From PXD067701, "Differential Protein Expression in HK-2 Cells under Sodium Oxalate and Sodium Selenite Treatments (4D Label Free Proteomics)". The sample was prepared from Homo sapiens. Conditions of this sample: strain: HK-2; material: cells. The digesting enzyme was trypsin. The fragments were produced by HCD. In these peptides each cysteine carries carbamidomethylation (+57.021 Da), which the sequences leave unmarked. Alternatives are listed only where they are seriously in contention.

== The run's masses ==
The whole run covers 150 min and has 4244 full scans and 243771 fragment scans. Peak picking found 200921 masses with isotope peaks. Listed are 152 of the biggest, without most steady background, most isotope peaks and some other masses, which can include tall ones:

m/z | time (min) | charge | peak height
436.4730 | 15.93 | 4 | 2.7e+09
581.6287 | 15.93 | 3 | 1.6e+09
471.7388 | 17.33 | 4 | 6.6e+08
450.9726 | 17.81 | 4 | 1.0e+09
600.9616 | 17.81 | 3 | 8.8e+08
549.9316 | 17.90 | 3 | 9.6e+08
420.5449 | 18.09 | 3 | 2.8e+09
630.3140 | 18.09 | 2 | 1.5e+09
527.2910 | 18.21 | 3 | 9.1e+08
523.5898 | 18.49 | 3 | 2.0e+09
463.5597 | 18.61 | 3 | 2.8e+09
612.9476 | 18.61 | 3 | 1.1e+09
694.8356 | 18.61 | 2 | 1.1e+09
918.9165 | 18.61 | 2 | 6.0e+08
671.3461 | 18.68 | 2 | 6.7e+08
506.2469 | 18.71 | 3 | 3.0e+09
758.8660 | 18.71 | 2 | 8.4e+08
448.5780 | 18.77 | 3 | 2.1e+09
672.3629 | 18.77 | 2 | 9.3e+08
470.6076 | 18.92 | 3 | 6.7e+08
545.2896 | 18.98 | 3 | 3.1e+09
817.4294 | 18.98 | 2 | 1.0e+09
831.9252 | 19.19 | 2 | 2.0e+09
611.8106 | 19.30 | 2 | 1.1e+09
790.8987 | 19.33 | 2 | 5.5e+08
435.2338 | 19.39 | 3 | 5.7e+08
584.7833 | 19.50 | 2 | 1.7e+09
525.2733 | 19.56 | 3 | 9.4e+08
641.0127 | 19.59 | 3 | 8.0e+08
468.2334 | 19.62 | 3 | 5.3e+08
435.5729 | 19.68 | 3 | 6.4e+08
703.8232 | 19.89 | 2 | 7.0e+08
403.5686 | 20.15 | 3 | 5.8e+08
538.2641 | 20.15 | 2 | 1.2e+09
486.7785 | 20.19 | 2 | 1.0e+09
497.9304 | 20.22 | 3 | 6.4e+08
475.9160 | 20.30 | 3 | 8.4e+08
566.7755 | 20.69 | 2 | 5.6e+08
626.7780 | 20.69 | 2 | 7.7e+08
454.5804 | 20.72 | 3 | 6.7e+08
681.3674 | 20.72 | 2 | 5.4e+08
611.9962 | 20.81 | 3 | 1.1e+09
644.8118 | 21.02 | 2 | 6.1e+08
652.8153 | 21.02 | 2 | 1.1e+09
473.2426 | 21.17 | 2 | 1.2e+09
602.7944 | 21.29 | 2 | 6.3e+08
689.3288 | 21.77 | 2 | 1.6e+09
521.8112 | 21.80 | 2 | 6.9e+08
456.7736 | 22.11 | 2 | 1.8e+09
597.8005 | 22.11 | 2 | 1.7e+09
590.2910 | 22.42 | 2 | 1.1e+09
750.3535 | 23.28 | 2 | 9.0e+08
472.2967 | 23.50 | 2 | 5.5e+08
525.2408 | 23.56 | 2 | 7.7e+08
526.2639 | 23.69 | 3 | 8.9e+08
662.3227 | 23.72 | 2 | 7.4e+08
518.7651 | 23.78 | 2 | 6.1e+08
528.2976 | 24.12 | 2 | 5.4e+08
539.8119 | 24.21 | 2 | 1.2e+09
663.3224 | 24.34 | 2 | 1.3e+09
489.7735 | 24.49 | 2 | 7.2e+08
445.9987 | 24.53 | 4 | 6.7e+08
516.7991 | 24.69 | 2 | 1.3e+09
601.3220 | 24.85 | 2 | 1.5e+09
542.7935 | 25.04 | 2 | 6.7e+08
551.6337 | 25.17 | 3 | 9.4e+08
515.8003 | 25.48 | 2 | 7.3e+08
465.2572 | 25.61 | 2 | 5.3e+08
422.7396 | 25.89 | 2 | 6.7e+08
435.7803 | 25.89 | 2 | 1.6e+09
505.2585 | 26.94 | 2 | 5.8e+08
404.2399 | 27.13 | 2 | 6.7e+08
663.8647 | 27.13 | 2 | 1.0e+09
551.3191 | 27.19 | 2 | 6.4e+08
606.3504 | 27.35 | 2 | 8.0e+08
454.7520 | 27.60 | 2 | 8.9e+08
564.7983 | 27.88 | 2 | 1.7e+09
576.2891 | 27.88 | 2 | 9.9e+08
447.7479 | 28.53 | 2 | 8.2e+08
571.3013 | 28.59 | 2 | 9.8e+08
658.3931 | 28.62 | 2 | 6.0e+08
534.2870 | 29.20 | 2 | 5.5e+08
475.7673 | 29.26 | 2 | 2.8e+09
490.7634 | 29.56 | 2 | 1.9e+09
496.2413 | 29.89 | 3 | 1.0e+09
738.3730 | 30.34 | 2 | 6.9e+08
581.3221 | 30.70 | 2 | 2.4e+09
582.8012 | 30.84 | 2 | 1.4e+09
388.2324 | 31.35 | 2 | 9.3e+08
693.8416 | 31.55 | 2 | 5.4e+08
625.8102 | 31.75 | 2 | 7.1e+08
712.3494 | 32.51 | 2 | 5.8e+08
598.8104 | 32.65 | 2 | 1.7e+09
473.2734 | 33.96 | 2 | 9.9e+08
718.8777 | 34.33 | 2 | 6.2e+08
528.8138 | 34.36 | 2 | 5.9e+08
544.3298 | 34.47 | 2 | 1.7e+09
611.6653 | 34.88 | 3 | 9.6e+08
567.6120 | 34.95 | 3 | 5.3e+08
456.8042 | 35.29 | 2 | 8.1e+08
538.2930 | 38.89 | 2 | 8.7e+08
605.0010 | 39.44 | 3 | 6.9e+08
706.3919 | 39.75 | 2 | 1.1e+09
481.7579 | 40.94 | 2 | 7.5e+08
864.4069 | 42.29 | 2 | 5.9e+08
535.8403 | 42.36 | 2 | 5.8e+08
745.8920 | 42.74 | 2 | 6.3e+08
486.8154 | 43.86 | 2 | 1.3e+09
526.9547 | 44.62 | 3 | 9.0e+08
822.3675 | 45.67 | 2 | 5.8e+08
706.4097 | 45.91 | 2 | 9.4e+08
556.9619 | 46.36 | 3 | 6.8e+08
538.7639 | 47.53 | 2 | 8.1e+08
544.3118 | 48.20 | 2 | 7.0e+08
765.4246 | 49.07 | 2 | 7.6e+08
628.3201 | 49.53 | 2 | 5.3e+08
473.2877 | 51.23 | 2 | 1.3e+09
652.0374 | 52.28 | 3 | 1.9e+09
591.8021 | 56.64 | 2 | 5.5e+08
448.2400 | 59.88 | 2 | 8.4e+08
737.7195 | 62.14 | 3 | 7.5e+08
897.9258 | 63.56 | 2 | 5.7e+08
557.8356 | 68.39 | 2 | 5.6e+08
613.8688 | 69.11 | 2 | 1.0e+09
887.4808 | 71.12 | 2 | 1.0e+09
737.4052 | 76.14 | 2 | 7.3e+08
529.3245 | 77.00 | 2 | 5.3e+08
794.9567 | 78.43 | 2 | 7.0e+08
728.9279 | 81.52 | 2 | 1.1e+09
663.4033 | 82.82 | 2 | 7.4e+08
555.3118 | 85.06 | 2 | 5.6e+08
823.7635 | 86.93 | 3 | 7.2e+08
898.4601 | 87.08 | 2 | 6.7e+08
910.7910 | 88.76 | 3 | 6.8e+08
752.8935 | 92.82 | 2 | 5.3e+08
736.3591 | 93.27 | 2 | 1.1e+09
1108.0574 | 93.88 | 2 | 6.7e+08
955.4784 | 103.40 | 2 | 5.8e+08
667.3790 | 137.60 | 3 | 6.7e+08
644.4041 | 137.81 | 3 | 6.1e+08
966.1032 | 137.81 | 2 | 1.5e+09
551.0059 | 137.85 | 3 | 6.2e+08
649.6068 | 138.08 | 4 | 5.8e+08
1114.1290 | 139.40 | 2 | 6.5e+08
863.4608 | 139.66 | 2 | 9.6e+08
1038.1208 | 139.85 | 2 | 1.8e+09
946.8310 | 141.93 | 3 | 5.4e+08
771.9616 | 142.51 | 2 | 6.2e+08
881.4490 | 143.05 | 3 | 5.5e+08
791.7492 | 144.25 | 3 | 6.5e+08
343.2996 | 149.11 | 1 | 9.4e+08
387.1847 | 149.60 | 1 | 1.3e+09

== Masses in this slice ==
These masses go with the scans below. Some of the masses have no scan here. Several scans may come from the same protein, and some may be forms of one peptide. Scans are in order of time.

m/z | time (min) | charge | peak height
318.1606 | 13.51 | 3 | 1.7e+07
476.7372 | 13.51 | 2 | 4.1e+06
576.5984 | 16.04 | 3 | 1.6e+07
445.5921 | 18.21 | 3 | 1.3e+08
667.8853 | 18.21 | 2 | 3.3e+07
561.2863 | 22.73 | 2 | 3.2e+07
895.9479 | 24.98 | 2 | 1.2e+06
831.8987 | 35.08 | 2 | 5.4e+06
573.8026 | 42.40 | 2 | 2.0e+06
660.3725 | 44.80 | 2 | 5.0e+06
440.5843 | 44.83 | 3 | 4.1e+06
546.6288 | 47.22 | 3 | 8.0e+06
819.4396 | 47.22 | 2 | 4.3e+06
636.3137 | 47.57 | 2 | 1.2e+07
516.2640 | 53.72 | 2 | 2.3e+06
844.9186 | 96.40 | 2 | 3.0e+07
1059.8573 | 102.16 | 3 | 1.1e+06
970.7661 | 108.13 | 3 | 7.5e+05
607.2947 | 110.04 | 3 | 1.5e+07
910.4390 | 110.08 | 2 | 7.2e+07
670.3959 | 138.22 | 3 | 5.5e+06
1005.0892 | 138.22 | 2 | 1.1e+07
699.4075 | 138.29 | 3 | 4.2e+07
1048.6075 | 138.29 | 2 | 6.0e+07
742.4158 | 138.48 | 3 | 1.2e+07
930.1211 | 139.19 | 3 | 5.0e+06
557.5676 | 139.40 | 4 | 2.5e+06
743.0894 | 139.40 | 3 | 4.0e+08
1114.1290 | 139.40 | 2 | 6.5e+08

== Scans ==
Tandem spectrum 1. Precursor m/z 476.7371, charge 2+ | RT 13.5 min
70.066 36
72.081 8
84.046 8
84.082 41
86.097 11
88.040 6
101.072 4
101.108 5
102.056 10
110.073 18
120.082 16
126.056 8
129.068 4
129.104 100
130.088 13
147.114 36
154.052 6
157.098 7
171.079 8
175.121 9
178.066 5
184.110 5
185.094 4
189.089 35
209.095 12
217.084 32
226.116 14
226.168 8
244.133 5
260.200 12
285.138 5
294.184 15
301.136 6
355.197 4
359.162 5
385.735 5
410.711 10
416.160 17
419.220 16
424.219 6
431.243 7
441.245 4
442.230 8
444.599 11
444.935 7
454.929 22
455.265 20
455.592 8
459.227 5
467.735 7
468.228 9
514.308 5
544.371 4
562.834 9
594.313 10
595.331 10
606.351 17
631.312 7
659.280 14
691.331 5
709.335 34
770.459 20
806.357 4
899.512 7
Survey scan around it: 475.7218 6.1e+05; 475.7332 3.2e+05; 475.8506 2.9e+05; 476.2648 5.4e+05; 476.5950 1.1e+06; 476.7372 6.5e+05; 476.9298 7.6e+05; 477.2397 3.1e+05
Leading candidate: DKDYHFK (0.99)
From: Nucleophosmin (NPM1, P06748)
Annotation: imm. K-NH3 = 84.082 | a1 = 88.040 | imm. K = 101.108 | imm. H = 110.073 | imm. F = 120.082 | y1-H2O = 129.104 | y1-NH3 = 130.088 | y1 = 147.114 | b2-H2O = 226.116 | b2 = 244.133 | y2 = 294.184 | b3 = 359.162 | y6-NH3²⁺ = 410.711 | internal DYH = 416.160 | y6²⁺ = 419.220 | y3 = 431.243 | p-H2O²⁺ = 467.735 | p-NH3²⁺ = 468.228 | y4 = 594.313 | b5 = 659.280 | y5-H2O = 691.331 | y5 = 709.335 | b6 = 806.357

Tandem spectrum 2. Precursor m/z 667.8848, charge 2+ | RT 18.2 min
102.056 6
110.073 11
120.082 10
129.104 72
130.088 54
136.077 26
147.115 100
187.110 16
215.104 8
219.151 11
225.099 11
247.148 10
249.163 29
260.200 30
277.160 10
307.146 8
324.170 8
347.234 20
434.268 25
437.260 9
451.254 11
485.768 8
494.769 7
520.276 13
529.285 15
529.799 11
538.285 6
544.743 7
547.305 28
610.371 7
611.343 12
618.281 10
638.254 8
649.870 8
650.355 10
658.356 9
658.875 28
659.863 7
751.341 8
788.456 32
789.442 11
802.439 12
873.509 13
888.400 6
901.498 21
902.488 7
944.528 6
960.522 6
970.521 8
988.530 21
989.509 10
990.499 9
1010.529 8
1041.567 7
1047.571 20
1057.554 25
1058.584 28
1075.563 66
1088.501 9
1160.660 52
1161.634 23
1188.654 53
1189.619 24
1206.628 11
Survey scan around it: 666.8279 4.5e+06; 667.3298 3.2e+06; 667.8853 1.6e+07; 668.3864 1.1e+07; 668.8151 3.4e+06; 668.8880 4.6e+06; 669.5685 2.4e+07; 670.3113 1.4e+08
Leading candidate: LYNRPGTVSSLK (0.99)
From: Protein DEK (DEK, P35659)
Annotation: y1-H2O = 129.104 | y1-NH3 = 130.088 | imm. Y = 136.077 | y1 = 147.115 | internal VS = 187.110 | a2 = 249.163 | y2 = 260.200 | b2 = 277.160 | y3 = 347.234 | y4 = 434.268 | b8²⁺ = 451.254 | b9-H2O²⁺ = 485.768 | b9²⁺ = 494.769 | b10²⁺ = 538.285 | b4 = 547.305 | y11²⁺ = 611.343 | p-H2O²⁺ = 658.875 | y8 = 788.456 | a8 = 873.509 | b8 = 901.498 | b9-H2O = 970.521 | b9 = 988.530 | y10-NH3 = 1041.567 | a10 = 1047.571 | b10-H2O = 1057.554 | b10 = 1075.563 | a11 = 1160.660 | b11 = 1188.654

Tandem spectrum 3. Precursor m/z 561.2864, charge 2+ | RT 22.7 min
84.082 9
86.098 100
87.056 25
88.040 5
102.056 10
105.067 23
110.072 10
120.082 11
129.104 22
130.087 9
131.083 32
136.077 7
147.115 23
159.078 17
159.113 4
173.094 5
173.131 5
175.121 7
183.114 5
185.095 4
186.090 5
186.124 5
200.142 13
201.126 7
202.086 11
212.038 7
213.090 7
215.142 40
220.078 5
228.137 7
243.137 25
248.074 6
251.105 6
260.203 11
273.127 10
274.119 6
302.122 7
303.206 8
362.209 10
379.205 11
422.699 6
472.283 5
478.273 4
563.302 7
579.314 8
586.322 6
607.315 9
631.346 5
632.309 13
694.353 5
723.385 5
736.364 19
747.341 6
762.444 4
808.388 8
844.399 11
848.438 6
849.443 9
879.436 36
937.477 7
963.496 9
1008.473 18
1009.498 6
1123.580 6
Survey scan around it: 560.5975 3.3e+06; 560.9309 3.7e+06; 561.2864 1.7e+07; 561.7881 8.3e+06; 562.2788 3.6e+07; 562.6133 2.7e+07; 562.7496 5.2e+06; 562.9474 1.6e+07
Leading candidate: SANLEEVTMK (0.99)
From: Protein DEK (DEK, P35659)
Annotation: imm. K-NH3 = 84.082 | imm. L/I = 86.098 | imm. N = 87.056 | imm. E = 102.056 | y1-H2O = 129.104 | y1-NH3 = 130.087 | a2 = 131.083 | y1 = 147.115 | b2 = 159.078 | b3 = 273.127 | y3 = 379.205 | y4 = 478.273 | y5 = 607.315 | y6 = 736.364 | b8 = 844.399 | y7 = 849.443 | y8 = 963.496

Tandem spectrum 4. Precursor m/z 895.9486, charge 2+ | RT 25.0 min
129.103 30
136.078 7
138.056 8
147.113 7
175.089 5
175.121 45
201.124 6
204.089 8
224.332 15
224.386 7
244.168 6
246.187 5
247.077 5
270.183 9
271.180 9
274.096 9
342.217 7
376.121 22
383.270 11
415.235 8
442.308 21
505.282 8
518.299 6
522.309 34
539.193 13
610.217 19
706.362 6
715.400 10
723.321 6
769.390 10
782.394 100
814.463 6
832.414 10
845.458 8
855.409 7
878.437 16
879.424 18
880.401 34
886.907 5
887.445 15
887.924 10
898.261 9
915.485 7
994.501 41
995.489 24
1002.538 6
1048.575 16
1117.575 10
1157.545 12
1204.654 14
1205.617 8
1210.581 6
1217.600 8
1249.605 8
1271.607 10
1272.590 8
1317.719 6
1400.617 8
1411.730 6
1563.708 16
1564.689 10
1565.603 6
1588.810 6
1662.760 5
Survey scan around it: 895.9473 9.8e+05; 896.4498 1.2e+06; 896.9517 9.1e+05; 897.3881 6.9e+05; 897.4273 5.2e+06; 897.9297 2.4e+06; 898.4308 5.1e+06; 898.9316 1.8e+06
Leading candidate: KVYENYPTYDLTER (0.99)
From: Protein DEK (DEK, P35659)
Annotation: imm. Y = 136.078 | y1 = 175.121 | y4 = 518.299 | y7-H2O = 879.424 | y7-NH3 = 880.401 | y8 = 994.501 | b8 = 995.489 | y9 = 1157.545 | y10 = 1271.607 | y11 = 1400.617 | y12 = 1563.708 | y13 = 1662.760

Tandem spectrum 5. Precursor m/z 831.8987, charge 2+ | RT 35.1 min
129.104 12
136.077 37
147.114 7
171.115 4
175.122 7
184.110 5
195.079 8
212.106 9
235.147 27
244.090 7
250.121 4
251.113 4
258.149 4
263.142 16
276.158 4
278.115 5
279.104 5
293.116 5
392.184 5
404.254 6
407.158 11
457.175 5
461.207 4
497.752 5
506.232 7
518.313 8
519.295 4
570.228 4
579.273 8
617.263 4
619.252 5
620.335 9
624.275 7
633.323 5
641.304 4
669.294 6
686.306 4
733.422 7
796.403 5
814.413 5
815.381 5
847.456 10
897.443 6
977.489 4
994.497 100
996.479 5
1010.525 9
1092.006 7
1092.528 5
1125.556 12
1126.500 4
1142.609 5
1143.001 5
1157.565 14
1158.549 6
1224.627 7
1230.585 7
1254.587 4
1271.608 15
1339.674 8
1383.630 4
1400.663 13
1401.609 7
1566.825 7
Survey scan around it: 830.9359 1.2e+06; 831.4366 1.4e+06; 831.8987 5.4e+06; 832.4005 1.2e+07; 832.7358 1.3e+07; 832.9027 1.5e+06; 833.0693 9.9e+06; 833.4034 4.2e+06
Relative to scan 4, the neutral mass is about 128.10 Da lighter. The peaks in common include that scan's y1, y8, y9 and y10.
Leading candidate: VYENYPTYDLTER (0.99)
From: Protein DEK (DEK, P35659)
Annotation: imm. Y = 136.077 | y1 = 175.122 | a2 = 235.147 | internal NY-CO = 250.121 | b2 = 263.142 | internal NY = 278.115 | internal YD = 279.104 | internal YE = 293.116 | b3 = 392.184 | internal YEN = 407.158 | y8²⁺ = 497.752 | b4 = 506.232 | internal YENY = 570.228 | y5 = 633.323 | a5 = 641.304 | b5 = 669.294 | y6 = 796.403 | y7 = 897.443 | y8 = 994.497 | y9 = 1157.565 | y10-NH3 = 1254.587 | y10 = 1271.608 | y11-NH3 = 1383.630 | y11 = 1400.663

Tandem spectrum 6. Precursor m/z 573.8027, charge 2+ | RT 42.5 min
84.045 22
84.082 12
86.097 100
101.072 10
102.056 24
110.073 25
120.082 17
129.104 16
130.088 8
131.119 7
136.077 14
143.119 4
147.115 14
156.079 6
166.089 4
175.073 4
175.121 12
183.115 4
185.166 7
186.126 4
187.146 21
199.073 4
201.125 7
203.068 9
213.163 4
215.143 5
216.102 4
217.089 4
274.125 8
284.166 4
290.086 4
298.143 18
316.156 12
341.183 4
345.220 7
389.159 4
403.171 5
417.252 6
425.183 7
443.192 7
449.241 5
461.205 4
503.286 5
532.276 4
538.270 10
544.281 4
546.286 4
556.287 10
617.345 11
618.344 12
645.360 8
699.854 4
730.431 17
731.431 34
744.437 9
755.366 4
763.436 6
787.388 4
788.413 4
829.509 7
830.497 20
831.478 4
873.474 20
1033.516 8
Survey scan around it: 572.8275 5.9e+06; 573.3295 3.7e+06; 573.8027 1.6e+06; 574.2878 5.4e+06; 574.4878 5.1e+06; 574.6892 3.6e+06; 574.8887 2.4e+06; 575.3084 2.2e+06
Leading candidate: ICEVLDLER (0.95)
From: Protein DEK (DEK, P35659)
Annotation: imm. E-H2O = 84.045 | imm. L/I = 86.097 | imm. E = 102.056 | y1 = 175.121 | b2 = 274.125 | b3 = 403.171 | y3 = 417.252 | y4 = 532.276 | y5 = 645.360 | y6 = 744.437 | y7 = 873.474 | y8 = 1033.516

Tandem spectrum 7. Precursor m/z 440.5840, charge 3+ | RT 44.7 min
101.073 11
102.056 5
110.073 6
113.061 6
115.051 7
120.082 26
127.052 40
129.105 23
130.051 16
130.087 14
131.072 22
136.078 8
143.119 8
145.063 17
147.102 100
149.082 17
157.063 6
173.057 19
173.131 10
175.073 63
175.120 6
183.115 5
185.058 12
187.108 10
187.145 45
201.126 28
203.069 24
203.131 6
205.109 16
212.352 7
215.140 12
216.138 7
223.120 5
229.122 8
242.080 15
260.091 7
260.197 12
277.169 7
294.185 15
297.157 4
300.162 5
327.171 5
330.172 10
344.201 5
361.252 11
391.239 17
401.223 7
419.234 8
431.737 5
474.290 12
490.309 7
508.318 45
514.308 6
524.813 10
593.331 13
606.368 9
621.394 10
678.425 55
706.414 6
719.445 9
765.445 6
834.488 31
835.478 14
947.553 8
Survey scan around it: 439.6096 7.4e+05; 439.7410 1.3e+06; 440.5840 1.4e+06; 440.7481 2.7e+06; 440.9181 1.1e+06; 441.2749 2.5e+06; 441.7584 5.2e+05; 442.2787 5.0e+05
Leading candidate: LSGDEVLSPKFK (0.90)
From: Myelin transcription factor 1 (MYT1, Q01538)
Annotation: imm. E = 102.056 | imm. F = 120.082 | y1-H2O = 129.105 | y1-NH3 = 130.087 | a2 = 173.131 | b2-H2O = 183.115 | b2 = 201.126 | y3-NH3²⁺ = 203.131 | y2 = 294.185 | y8²⁺ = 474.290 | y5 = 606.368 | y6 = 719.445 | y8 = 947.553

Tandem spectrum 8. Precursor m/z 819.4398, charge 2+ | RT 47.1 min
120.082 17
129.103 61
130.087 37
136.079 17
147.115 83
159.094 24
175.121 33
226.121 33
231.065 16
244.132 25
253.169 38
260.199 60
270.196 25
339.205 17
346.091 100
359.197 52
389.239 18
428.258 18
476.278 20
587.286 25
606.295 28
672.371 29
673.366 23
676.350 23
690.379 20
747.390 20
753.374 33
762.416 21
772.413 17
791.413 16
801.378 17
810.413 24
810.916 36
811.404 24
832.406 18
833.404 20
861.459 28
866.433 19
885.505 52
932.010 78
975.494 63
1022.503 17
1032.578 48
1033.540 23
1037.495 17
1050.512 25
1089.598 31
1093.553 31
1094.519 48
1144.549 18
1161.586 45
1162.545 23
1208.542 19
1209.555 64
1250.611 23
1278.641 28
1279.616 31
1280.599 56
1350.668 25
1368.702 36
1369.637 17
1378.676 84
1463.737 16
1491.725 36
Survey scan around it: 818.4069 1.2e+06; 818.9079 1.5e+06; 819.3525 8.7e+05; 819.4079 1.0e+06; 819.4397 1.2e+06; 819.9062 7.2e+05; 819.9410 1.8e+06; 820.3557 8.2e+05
Leading candidate: LRPQNYLFGCELK (0.99)
From: Nucleophosmin (NPM1, P06748)
Annotation: imm. F = 120.082 | y1-H2O = 129.103 | y1-NH3 = 130.087 | imm. Y = 136.079 | y1 = 147.115 | b2-NH3 = 253.169 | y2 = 260.199 | b2 = 270.196 | y3 = 389.239 | y5 = 606.295 | y6 = 753.374 | b6 = 772.413 | p-NH3²⁺ = 810.916 | b7 = 885.505 | b8 = 1032.578 | b9 = 1089.598 | y11-H2O = 1350.668 | b11 = 1378.676

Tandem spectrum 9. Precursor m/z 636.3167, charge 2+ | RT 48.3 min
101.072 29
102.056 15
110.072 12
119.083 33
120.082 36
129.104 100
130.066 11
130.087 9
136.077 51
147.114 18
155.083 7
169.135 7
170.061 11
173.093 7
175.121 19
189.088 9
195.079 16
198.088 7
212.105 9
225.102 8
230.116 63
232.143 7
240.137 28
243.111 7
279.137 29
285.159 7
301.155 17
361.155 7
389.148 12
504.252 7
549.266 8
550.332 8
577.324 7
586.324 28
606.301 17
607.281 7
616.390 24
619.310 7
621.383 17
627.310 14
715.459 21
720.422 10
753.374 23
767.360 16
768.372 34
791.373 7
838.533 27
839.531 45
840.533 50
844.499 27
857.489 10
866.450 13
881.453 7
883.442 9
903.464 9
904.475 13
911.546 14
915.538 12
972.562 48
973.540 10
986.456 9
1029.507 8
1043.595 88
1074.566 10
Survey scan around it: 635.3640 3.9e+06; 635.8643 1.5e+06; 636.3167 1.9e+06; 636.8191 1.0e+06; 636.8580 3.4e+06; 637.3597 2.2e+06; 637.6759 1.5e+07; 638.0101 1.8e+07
Relative to scan 8, the neutral mass is about 366.25 Da lighter. Recurring here: that scan's y1, y5 and y6.
Leading candidate: QNYLFGCELK (0.95)
From: Nucleophosmin (NPM1, P06748)
Annotation: a1 = 101.072 | imm. E = 102.056 | imm. F = 120.082 | y1-H2O = 129.104 | y1-NH3 = 130.087 | imm. Y = 136.077 | y1 = 147.114 | b2-H2O = 225.102 | b2 = 243.111 | b3-NH3 = 389.148 | y4 = 549.266 | y5 = 606.301 | p-H2O²⁺ = 627.310 | y6 = 753.374 | y7 = 866.450 | y8 = 1029.507

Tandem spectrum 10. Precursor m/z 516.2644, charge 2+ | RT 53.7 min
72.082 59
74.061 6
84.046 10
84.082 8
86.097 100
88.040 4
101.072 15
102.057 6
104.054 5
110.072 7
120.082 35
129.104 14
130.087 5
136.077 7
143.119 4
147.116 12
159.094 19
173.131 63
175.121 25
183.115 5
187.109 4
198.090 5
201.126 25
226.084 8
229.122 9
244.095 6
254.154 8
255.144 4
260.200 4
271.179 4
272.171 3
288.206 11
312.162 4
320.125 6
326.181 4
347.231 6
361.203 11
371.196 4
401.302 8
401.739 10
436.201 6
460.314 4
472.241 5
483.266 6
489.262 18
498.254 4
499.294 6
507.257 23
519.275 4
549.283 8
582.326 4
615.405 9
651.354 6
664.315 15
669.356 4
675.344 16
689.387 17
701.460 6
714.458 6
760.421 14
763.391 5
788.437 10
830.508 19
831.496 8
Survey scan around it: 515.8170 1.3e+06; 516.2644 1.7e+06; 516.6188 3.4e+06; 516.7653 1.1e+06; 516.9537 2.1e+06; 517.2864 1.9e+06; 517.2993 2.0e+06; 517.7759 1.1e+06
Leading candidate: QDLWQWR (0.80)
From: Nucleophosmin (NPM1, P06748), if the peptide is right
Annotation: imm. Q-NH3 = 84.046 | imm. L/I = 86.097 | imm. D = 88.040 | a1 = 101.072 | imm. W = 159.094 | y1 = 175.121 | b2-H2O = 226.084 | b2 = 244.095 | y2 = 361.203 | y3-NH3 = 472.241 | y3 = 489.262 | p-H2O²⁺ = 507.257 | y4 = 675.344 | y5 = 788.437

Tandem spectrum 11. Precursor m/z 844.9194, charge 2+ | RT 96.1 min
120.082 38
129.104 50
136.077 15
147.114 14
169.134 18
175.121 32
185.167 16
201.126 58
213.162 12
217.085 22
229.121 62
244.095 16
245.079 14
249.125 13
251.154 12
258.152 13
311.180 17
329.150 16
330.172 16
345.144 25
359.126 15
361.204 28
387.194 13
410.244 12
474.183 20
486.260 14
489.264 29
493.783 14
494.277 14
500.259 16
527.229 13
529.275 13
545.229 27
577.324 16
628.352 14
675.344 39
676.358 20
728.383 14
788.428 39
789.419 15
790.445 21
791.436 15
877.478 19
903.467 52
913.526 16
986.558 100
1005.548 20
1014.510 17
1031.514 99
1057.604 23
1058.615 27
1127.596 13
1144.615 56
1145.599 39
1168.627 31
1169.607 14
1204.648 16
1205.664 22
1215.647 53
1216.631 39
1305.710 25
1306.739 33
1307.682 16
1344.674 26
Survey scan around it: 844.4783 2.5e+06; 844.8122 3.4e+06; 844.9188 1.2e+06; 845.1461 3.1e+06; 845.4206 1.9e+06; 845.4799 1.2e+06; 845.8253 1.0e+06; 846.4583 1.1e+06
Leading candidate: TDQEAIQDLWQWR (0.99)
From: Nucleophosmin (NPM1, P06748)
Annotation: y1 = 175.121 | b2 = 217.085 | internal QEA = 329.150 | b3 = 345.144 | y2 = 361.204 | b4 = 474.183 | y3 = 489.264 | b5 = 545.229 | y4 = 675.344 | y5 = 788.428 | y6 = 903.467 | y7-NH3 = 1014.510 | y7 = 1031.514 | y8-NH3 = 1127.596 | y8 = 1144.615 | y9 = 1215.647 | y10 = 1344.674

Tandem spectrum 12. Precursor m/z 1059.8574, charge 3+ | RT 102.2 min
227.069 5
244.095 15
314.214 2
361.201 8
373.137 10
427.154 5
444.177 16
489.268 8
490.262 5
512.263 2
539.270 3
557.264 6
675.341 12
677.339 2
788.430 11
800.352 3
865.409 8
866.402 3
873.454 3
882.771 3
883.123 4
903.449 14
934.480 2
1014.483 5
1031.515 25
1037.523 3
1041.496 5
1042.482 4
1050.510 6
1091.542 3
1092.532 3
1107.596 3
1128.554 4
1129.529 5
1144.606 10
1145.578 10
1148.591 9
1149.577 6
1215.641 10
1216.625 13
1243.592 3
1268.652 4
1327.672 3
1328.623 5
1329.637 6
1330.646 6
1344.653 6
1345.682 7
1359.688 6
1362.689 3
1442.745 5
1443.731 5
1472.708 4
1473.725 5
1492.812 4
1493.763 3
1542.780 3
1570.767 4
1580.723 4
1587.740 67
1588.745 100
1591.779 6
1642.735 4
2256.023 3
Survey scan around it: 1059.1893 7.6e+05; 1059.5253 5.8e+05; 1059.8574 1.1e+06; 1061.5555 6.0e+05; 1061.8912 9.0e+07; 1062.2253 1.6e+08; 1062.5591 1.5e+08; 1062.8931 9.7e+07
Compared with scan 11, the neutral mass is about 1488.73 Da heavier. Recurring here: scan 11's y3, y4, y5, y6, y7, y8, y9 and y10.
Leading candidate: FINYVKNCFRM(ox)TDQEAIQDLWQWR (0.90)
From: Nucleophosmin (NPM1, P06748)
Annotation: y2 = 361.201 | internal DQE = 373.137 | internal DQEA = 444.177 | y3 = 489.268 | y4 = 675.341 | y5 = 788.430 | y6 = 903.449 | y7-NH3 = 1014.483 | y7 = 1031.515 | b18-NH3²⁺ = 1129.529 | y8 = 1144.606 | y9 = 1215.641 | b20-NH3²⁺ = 1243.592 | y10-NH3 = 1327.672 | y10 = 1344.653 | y11 = 1472.708 | y12-NH3 = 1570.767 | y12 = 1587.740 | y12 13C = 1588.745

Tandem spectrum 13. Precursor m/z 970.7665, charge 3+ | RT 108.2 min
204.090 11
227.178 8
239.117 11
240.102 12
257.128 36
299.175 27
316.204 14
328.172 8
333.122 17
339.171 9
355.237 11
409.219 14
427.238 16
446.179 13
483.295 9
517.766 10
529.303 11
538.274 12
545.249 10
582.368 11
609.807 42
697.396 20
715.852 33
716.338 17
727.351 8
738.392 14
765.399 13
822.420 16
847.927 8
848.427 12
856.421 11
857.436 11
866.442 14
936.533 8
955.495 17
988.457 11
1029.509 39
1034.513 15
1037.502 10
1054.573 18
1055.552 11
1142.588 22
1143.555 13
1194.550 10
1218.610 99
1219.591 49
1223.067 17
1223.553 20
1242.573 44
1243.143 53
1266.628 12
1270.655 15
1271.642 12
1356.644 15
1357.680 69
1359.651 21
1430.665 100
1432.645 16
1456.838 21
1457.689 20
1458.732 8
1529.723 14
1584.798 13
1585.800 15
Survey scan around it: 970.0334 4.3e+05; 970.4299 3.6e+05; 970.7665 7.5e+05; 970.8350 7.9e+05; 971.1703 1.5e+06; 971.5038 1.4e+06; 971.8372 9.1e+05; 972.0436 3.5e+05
Leading candidate: MEDSMDMDMSPLRPQNYLFGCELK with an M+3 precursor (0.35); alternatively MEDSMDMDMSPLRPQ(deam)NYLFGCELK with an M+2 precursor (0.20)
Either deamidation, or the instrument picked a heavier isotope.
From: Nucleophosmin (NPM1, P06748), if the peptide is right
Annotation, taking the likeliest candidate: y7-H2O = 848.427 | y7 = 866.442 | y8 = 1029.509 | y17²⁺ = 1034.513 | y9 = 1143.555 | y20²⁺ = 1223.067

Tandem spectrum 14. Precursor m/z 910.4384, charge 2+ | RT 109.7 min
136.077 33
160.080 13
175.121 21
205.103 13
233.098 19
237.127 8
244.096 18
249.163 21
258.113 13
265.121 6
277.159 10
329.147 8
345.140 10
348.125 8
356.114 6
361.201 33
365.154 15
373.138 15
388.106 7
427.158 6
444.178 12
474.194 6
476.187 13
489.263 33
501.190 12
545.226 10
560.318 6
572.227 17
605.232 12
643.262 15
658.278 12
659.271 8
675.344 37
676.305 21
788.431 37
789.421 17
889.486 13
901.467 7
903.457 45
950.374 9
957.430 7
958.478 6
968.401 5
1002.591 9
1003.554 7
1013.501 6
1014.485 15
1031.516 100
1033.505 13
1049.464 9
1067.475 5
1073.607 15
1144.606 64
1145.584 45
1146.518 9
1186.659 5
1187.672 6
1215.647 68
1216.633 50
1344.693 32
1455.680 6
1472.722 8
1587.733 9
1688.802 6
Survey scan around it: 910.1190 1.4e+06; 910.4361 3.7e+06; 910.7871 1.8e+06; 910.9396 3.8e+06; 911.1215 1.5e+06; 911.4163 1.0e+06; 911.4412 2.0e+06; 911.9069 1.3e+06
Compared with scan 11, this peptide measures about 131.04 Da heavier. Recurring here: scan 11's y3, y4, y5, y6, y7, y8, y9 and y10. Moved by the same mass: that scan's b2 to 348.125 (b3 here), b3 to 476.187 (b4 here), b4 to 605.232 (b5 here).
Leading candidate: MTDQEAIQDLWQWR (0.99)
From: Nucleophosmin (NPM1, P06748)
Annotation: y1 = 175.121 | a2 = 205.103 | b2 = 233.098 | internal DQ = 244.096 | internal QE = 258.113 | internal QEA = 329.147 | b3 = 348.125 | y2 = 361.201 | internal DQE = 373.138 | internal DQEA = 444.178 | b4 = 476.187 | y3 = 489.263 | b5 = 605.232 | y4 = 675.344 | y5 = 788.431 | y6 = 903.457 | y7-H2O = 1013.501 | y7-NH3 = 1014.485 | y7 = 1031.516 | y8 = 1144.606 | y9 = 1215.647 | y10 = 1344.693 | y13 = 1688.802

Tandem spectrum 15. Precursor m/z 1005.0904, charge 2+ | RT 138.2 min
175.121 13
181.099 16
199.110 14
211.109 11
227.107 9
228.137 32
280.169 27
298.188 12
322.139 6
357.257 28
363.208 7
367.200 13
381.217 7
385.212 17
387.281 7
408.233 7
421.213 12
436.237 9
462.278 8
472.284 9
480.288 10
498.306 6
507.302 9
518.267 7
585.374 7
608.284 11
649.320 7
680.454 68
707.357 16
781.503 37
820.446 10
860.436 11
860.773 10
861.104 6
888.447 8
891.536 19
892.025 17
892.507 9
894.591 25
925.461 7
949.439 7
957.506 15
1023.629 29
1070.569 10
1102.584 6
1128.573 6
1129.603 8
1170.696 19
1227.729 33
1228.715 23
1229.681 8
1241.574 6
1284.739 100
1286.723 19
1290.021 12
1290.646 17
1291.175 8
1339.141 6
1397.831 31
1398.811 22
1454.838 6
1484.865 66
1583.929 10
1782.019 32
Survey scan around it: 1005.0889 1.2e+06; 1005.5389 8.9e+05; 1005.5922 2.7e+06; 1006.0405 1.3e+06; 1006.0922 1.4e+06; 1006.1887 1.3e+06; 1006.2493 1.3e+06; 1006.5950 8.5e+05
Leading candidate: VQPTVSLGGFEITPPVVLR (0.99)
From: Nucleophosmin (NPM1, P06748)
Annotation: y1 = 175.121 | internal PT-H2O = 181.099 | internal PT = 199.110 | b2-NH3 = 211.109 | b2 = 228.137 | internal PTVS = 385.212 | y3 = 387.281 | b4-H2O = 408.233 | b5-H2O = 507.302 | y6 = 680.454 | y7 = 781.503 | y17²⁺ = 891.536 | y8 = 894.591 | y9 = 1023.629 | y10 = 1170.696 | y11 = 1227.729 | y12 = 1284.739 | y13 = 1397.831 | y14 = 1484.865 | y15 = 1583.929 | y17 = 1782.019

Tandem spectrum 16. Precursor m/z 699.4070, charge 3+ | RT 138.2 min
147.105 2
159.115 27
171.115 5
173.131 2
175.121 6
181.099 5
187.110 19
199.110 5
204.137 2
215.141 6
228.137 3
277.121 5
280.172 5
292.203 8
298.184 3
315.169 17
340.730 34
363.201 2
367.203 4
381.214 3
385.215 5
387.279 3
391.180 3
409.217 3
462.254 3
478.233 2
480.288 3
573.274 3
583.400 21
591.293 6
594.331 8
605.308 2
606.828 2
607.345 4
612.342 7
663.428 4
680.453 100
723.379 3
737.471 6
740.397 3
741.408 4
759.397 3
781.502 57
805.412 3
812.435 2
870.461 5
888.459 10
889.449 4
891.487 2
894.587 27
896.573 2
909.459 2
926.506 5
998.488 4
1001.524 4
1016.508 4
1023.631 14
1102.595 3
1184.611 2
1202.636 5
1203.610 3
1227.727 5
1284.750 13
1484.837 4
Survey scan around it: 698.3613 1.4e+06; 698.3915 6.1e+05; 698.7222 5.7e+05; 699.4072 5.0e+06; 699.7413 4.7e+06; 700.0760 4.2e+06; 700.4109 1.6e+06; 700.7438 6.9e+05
Against scan 15, the neutral mass is about 87.03 Da heavier. The peaks in common include scan 15's y1, y3, y6, y7, y8, y9, y11 and y12. Shifted by that mass: that scan's b2 to 315.169 (b3 here).
Leading candidate: SVQPTVSLGGFEITPPVVLR (0.99)
From: Nucleophosmin (NPM1, P06748)
Annotation: a2 = 159.115 | internal LG = 171.115 | y1 = 175.121 | internal PT-H2O = 181.099 | b2 = 187.110 | internal PT = 199.110 | internal IT = 215.141 | internal VQ = 228.137 | internal FE = 277.121 | y5²⁺ = 292.203 | b3 = 315.169 | y6²⁺ = 340.730 | internal PTVS = 385.215 | y3 = 387.279 | y5 = 583.400 | b6-H2O = 594.331 | b6 = 612.342 | y6-NH3 = 663.428 | y6 = 680.453 | y7 = 781.502 | y8 = 894.587 | b10 = 926.506 | y9 = 1023.631 | b12-H2O = 1184.611 | y11 = 1227.727 | y12 = 1284.750

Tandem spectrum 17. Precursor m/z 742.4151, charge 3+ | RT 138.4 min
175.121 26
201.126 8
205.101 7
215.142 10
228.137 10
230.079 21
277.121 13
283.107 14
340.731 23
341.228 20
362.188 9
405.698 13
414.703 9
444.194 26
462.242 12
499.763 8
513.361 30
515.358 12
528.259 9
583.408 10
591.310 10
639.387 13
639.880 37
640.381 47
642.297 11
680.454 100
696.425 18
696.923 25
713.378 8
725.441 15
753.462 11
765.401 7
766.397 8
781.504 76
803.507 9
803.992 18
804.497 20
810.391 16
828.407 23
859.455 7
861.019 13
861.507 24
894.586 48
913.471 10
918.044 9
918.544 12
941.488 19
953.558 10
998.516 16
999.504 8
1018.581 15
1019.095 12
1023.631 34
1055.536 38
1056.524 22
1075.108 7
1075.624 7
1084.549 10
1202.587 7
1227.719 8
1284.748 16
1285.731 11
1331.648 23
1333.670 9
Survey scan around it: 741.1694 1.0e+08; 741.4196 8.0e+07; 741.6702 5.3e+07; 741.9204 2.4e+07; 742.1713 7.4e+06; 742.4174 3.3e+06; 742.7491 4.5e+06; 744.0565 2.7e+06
Against scan 16, this peptide measures about 129.02 Da heavier. The peaks in common include that scan's y5, y6, y6²⁺, y7, y8, y9, y11 and y12. Moved by the same mass: that scan's b3 to 444.194 (b4 here), b10 to 1055.536 (b11 here).
Leading candidate: M(ox)S(-h2o)VQPTVSLGGFEITPPVVLR (0.65); alternatively M(ox)SVQPT(-h2o)VSLGGFEITPPVVLR (0.10); alternatively M(ox)SVQPTVS(-h2o)LGGFEITPPVVLR (0.10)
The site of the modification is ambiguous.
From: Nucleophosmin (NPM1, P06748)
Annotation, taking the likeliest candidate: y1 = 175.121 | internal TV = 201.126 | internal GF = 205.101 | internal IT = 215.142 | internal VQ = 228.137 | internal FE = 277.121 | y6²⁺ = 340.731 | b4 = 444.194 | y5 = 583.408 | b6 = 642.297 | y6 = 680.454 | y7 = 781.504 | b8-H2O = 810.391 | b8 = 828.407 | y8 = 894.586 | b9 = 941.488 | b10 = 998.516 | y9 = 1023.631 | b11 = 1055.536 | b12 = 1202.587 | y11 = 1227.719 | y12 = 1284.748 | b13 = 1331.648

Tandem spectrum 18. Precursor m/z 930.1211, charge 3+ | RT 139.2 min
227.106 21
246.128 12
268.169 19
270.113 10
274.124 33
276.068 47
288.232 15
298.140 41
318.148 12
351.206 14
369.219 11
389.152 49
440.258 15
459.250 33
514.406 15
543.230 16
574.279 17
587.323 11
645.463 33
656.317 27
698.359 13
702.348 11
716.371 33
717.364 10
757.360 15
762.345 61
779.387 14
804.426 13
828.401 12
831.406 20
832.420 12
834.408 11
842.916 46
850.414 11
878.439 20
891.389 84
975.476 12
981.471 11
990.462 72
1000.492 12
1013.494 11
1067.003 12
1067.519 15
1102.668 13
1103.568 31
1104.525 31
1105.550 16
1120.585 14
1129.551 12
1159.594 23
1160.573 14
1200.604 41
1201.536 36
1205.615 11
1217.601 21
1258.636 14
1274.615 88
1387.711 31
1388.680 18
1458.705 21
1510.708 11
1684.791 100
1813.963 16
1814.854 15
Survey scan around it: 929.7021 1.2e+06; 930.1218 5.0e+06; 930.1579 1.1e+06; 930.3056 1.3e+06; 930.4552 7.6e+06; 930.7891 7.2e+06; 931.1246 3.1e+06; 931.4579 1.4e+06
Leading candidate: ICDPGLTAFEPEALGNLVEGMDFHR (0.99)
From: Calcium/calmodulin-dependent protein kinase type II subunit delta (CAMK2D, Q13557)
Annotation: internal EP = 227.106 | a2 = 246.128 | internal PGL = 268.169 | internal DPG = 270.113 | b2 = 274.124 | internal CD = 276.068 | internal PGLT = 369.219 | b3 = 389.152 | internal PGLTA = 440.258 | y3 = 459.250 | b5 = 543.230 | y4 = 574.279 | internal PGLTAF = 587.323 | b6 = 656.317 | b7 = 757.360 | y6 = 762.345 | b8 = 828.401 | y15-NH3²⁺ = 834.408 | y15²⁺ = 842.916 | y7 = 891.389 | b9 = 975.476 | y8 = 990.462 | y19²⁺ = 1067.003 | b10 = 1104.525 | y22²⁺ = 1200.604 | y10 = 1217.601 | y11 = 1274.615 | y12 = 1387.711 | y13 = 1458.705 | y15 = 1684.791

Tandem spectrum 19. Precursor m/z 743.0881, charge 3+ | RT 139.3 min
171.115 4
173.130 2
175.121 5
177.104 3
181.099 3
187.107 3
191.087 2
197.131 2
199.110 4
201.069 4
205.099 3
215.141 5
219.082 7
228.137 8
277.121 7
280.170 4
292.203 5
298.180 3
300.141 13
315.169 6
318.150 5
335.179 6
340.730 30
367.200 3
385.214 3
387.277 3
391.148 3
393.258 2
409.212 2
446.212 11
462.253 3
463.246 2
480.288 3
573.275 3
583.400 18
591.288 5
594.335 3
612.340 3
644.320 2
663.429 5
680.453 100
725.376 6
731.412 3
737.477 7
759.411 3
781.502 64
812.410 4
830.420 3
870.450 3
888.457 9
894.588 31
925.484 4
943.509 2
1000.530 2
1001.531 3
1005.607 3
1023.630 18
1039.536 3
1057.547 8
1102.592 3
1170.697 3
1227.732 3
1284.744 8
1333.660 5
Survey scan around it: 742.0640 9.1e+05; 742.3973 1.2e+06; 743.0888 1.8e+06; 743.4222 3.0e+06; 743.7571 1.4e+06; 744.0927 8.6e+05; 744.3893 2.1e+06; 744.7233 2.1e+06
Relative to scan 16, the neutral mass is about 131.04 Da heavier. Shared peaks include that scan's y5²⁺, y6, y6²⁺, y7, y8, y9, y11 and y12. Moved by the same mass: that scan's b2 to 318.150 (b3 here), b3 to 446.212 (b4 here), b10 to 1057.547 (b11 here).
Leading candidate: MSVQPTVSLGGFEITPPVVLR (0.99)
From: Nucleophosmin (NPM1, P06748)
Annotation: internal LG = 171.115 | y1 = 175.121 | internal GF-CO = 177.104 | internal PT-H2O = 181.099 | a2 = 191.087 | internal PV = 197.131 | internal PT = 199.110 | b2-H2O = 201.069 | internal GF = 205.099 | internal IT = 215.141 | b2 = 219.082 | internal VQ = 228.137 | internal FE = 277.121 | internal PTV-H2O = 280.170 | y5²⁺ = 292.203 | internal PTV = 298.180 | b3-H2O = 300.141 | internal SVQ = 315.169 | b3 = 318.150 | y6²⁺ = 340.730 | internal PTVS = 385.214 | y3 = 387.277 | b4 = 446.212 | y5 = 583.400 | b6 = 644.320 | y6-NH3 = 663.429 | y6 = 680.453 | b7-H2O = 725.376 | y7 = 781.502 | b8-H2O = 812.410 | b8 = 830.420 | y8 = 894.588 | b9-H2O = 925.484 | b9 = 943.509 | b10 = 1000.530 | y9 = 1023.630 | b11-H2O = 1039.536 | b11 = 1057.547 | y10 = 1170.697 | y11 = 1227.732 | y12 = 1284.744 | b13 = 1333.660

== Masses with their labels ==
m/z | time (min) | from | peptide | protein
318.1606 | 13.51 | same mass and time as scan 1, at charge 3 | DKDYHFK | NPM1
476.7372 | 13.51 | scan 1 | DKDYHFK | NPM1
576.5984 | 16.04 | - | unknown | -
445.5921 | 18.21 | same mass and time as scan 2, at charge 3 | LYNRPGTVSSLK | DEK
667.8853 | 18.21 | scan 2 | LYNRPGTVSSLK | DEK
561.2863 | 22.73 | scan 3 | SANLEEVTMK | DEK
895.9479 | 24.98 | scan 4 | KVYENYPTYDLTER | DEK
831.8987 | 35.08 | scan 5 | VYENYPTYDLTER | DEK
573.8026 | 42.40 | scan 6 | ICEVLDLER | DEK
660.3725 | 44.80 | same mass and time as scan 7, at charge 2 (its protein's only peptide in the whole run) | LSGDEVLSPKFK | MYT1 (rests on one peptide)
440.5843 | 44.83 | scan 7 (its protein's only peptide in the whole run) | LSGDEVLSPKFK | MYT1 (rests on one peptide)
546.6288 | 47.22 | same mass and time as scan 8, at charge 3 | LRPQNYLFGCELK | NPM1
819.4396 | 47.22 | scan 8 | LRPQNYLFGCELK | NPM1
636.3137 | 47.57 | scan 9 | QNYLFGCELK | NPM1
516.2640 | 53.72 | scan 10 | QDLWQWR (uncertain) | NPM1, if the peptide is right
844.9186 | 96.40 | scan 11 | TDQEAIQDLWQWR | NPM1
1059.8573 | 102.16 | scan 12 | FINYVKNCFRM(ox)TDQEAIQDLWQWR | NPM1
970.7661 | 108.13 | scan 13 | MEDSMDMDMSPLRPQNYLFGCELK with an M+3 precursor (only a guess) | NPM1, if the peptide is right
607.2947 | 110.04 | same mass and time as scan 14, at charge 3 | MTDQEAIQDLWQWR | NPM1
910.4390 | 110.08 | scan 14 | MTDQEAIQDLWQWR | NPM1
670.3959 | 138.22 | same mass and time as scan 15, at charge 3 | VQPTVSLGGFEITPPVVLR | NPM1
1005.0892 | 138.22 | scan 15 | VQPTVSLGGFEITPPVVLR | NPM1
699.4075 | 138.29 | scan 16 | SVQPTVSLGGFEITPPVVLR | NPM1
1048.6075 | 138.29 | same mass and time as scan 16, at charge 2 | SVQPTVSLGGFEITPPVVLR | NPM1
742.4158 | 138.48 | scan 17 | M(ox)S(-h2o)VQPTVSLGGFEITPPVVLR (site uncertain) | NPM1
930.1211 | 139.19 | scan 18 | ICDPGLTAFEPEALGNLVEGMDFHR | CAMK2D
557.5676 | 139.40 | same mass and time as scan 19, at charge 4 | MSVQPTVSLGGFEITPPVVLR | NPM1
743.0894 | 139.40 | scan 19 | MSVQPTVSLGGFEITPPVVLR | NPM1
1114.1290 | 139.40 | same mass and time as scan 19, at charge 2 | MSVQPTVSLGGFEITPPVVLR | NPM1

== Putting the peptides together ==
- Scans 1, 8, 9, 11, 12, 14, 15, 16, 17 and 19: 9 peptides of Nucleophosmin (NPM1, P06748). These scans cover residues 12-24, 26-32, 81-101 and 268-291 of its 294 residues. Scans 10 and 13 may belong here too.
- Scans 2, 3, 4, 5 and 6: 5 peptides of Protein DEK (DEK, P35659). These scans cover residues 113-124, 160-168, 335-344 and 349-362 of its 375 residues.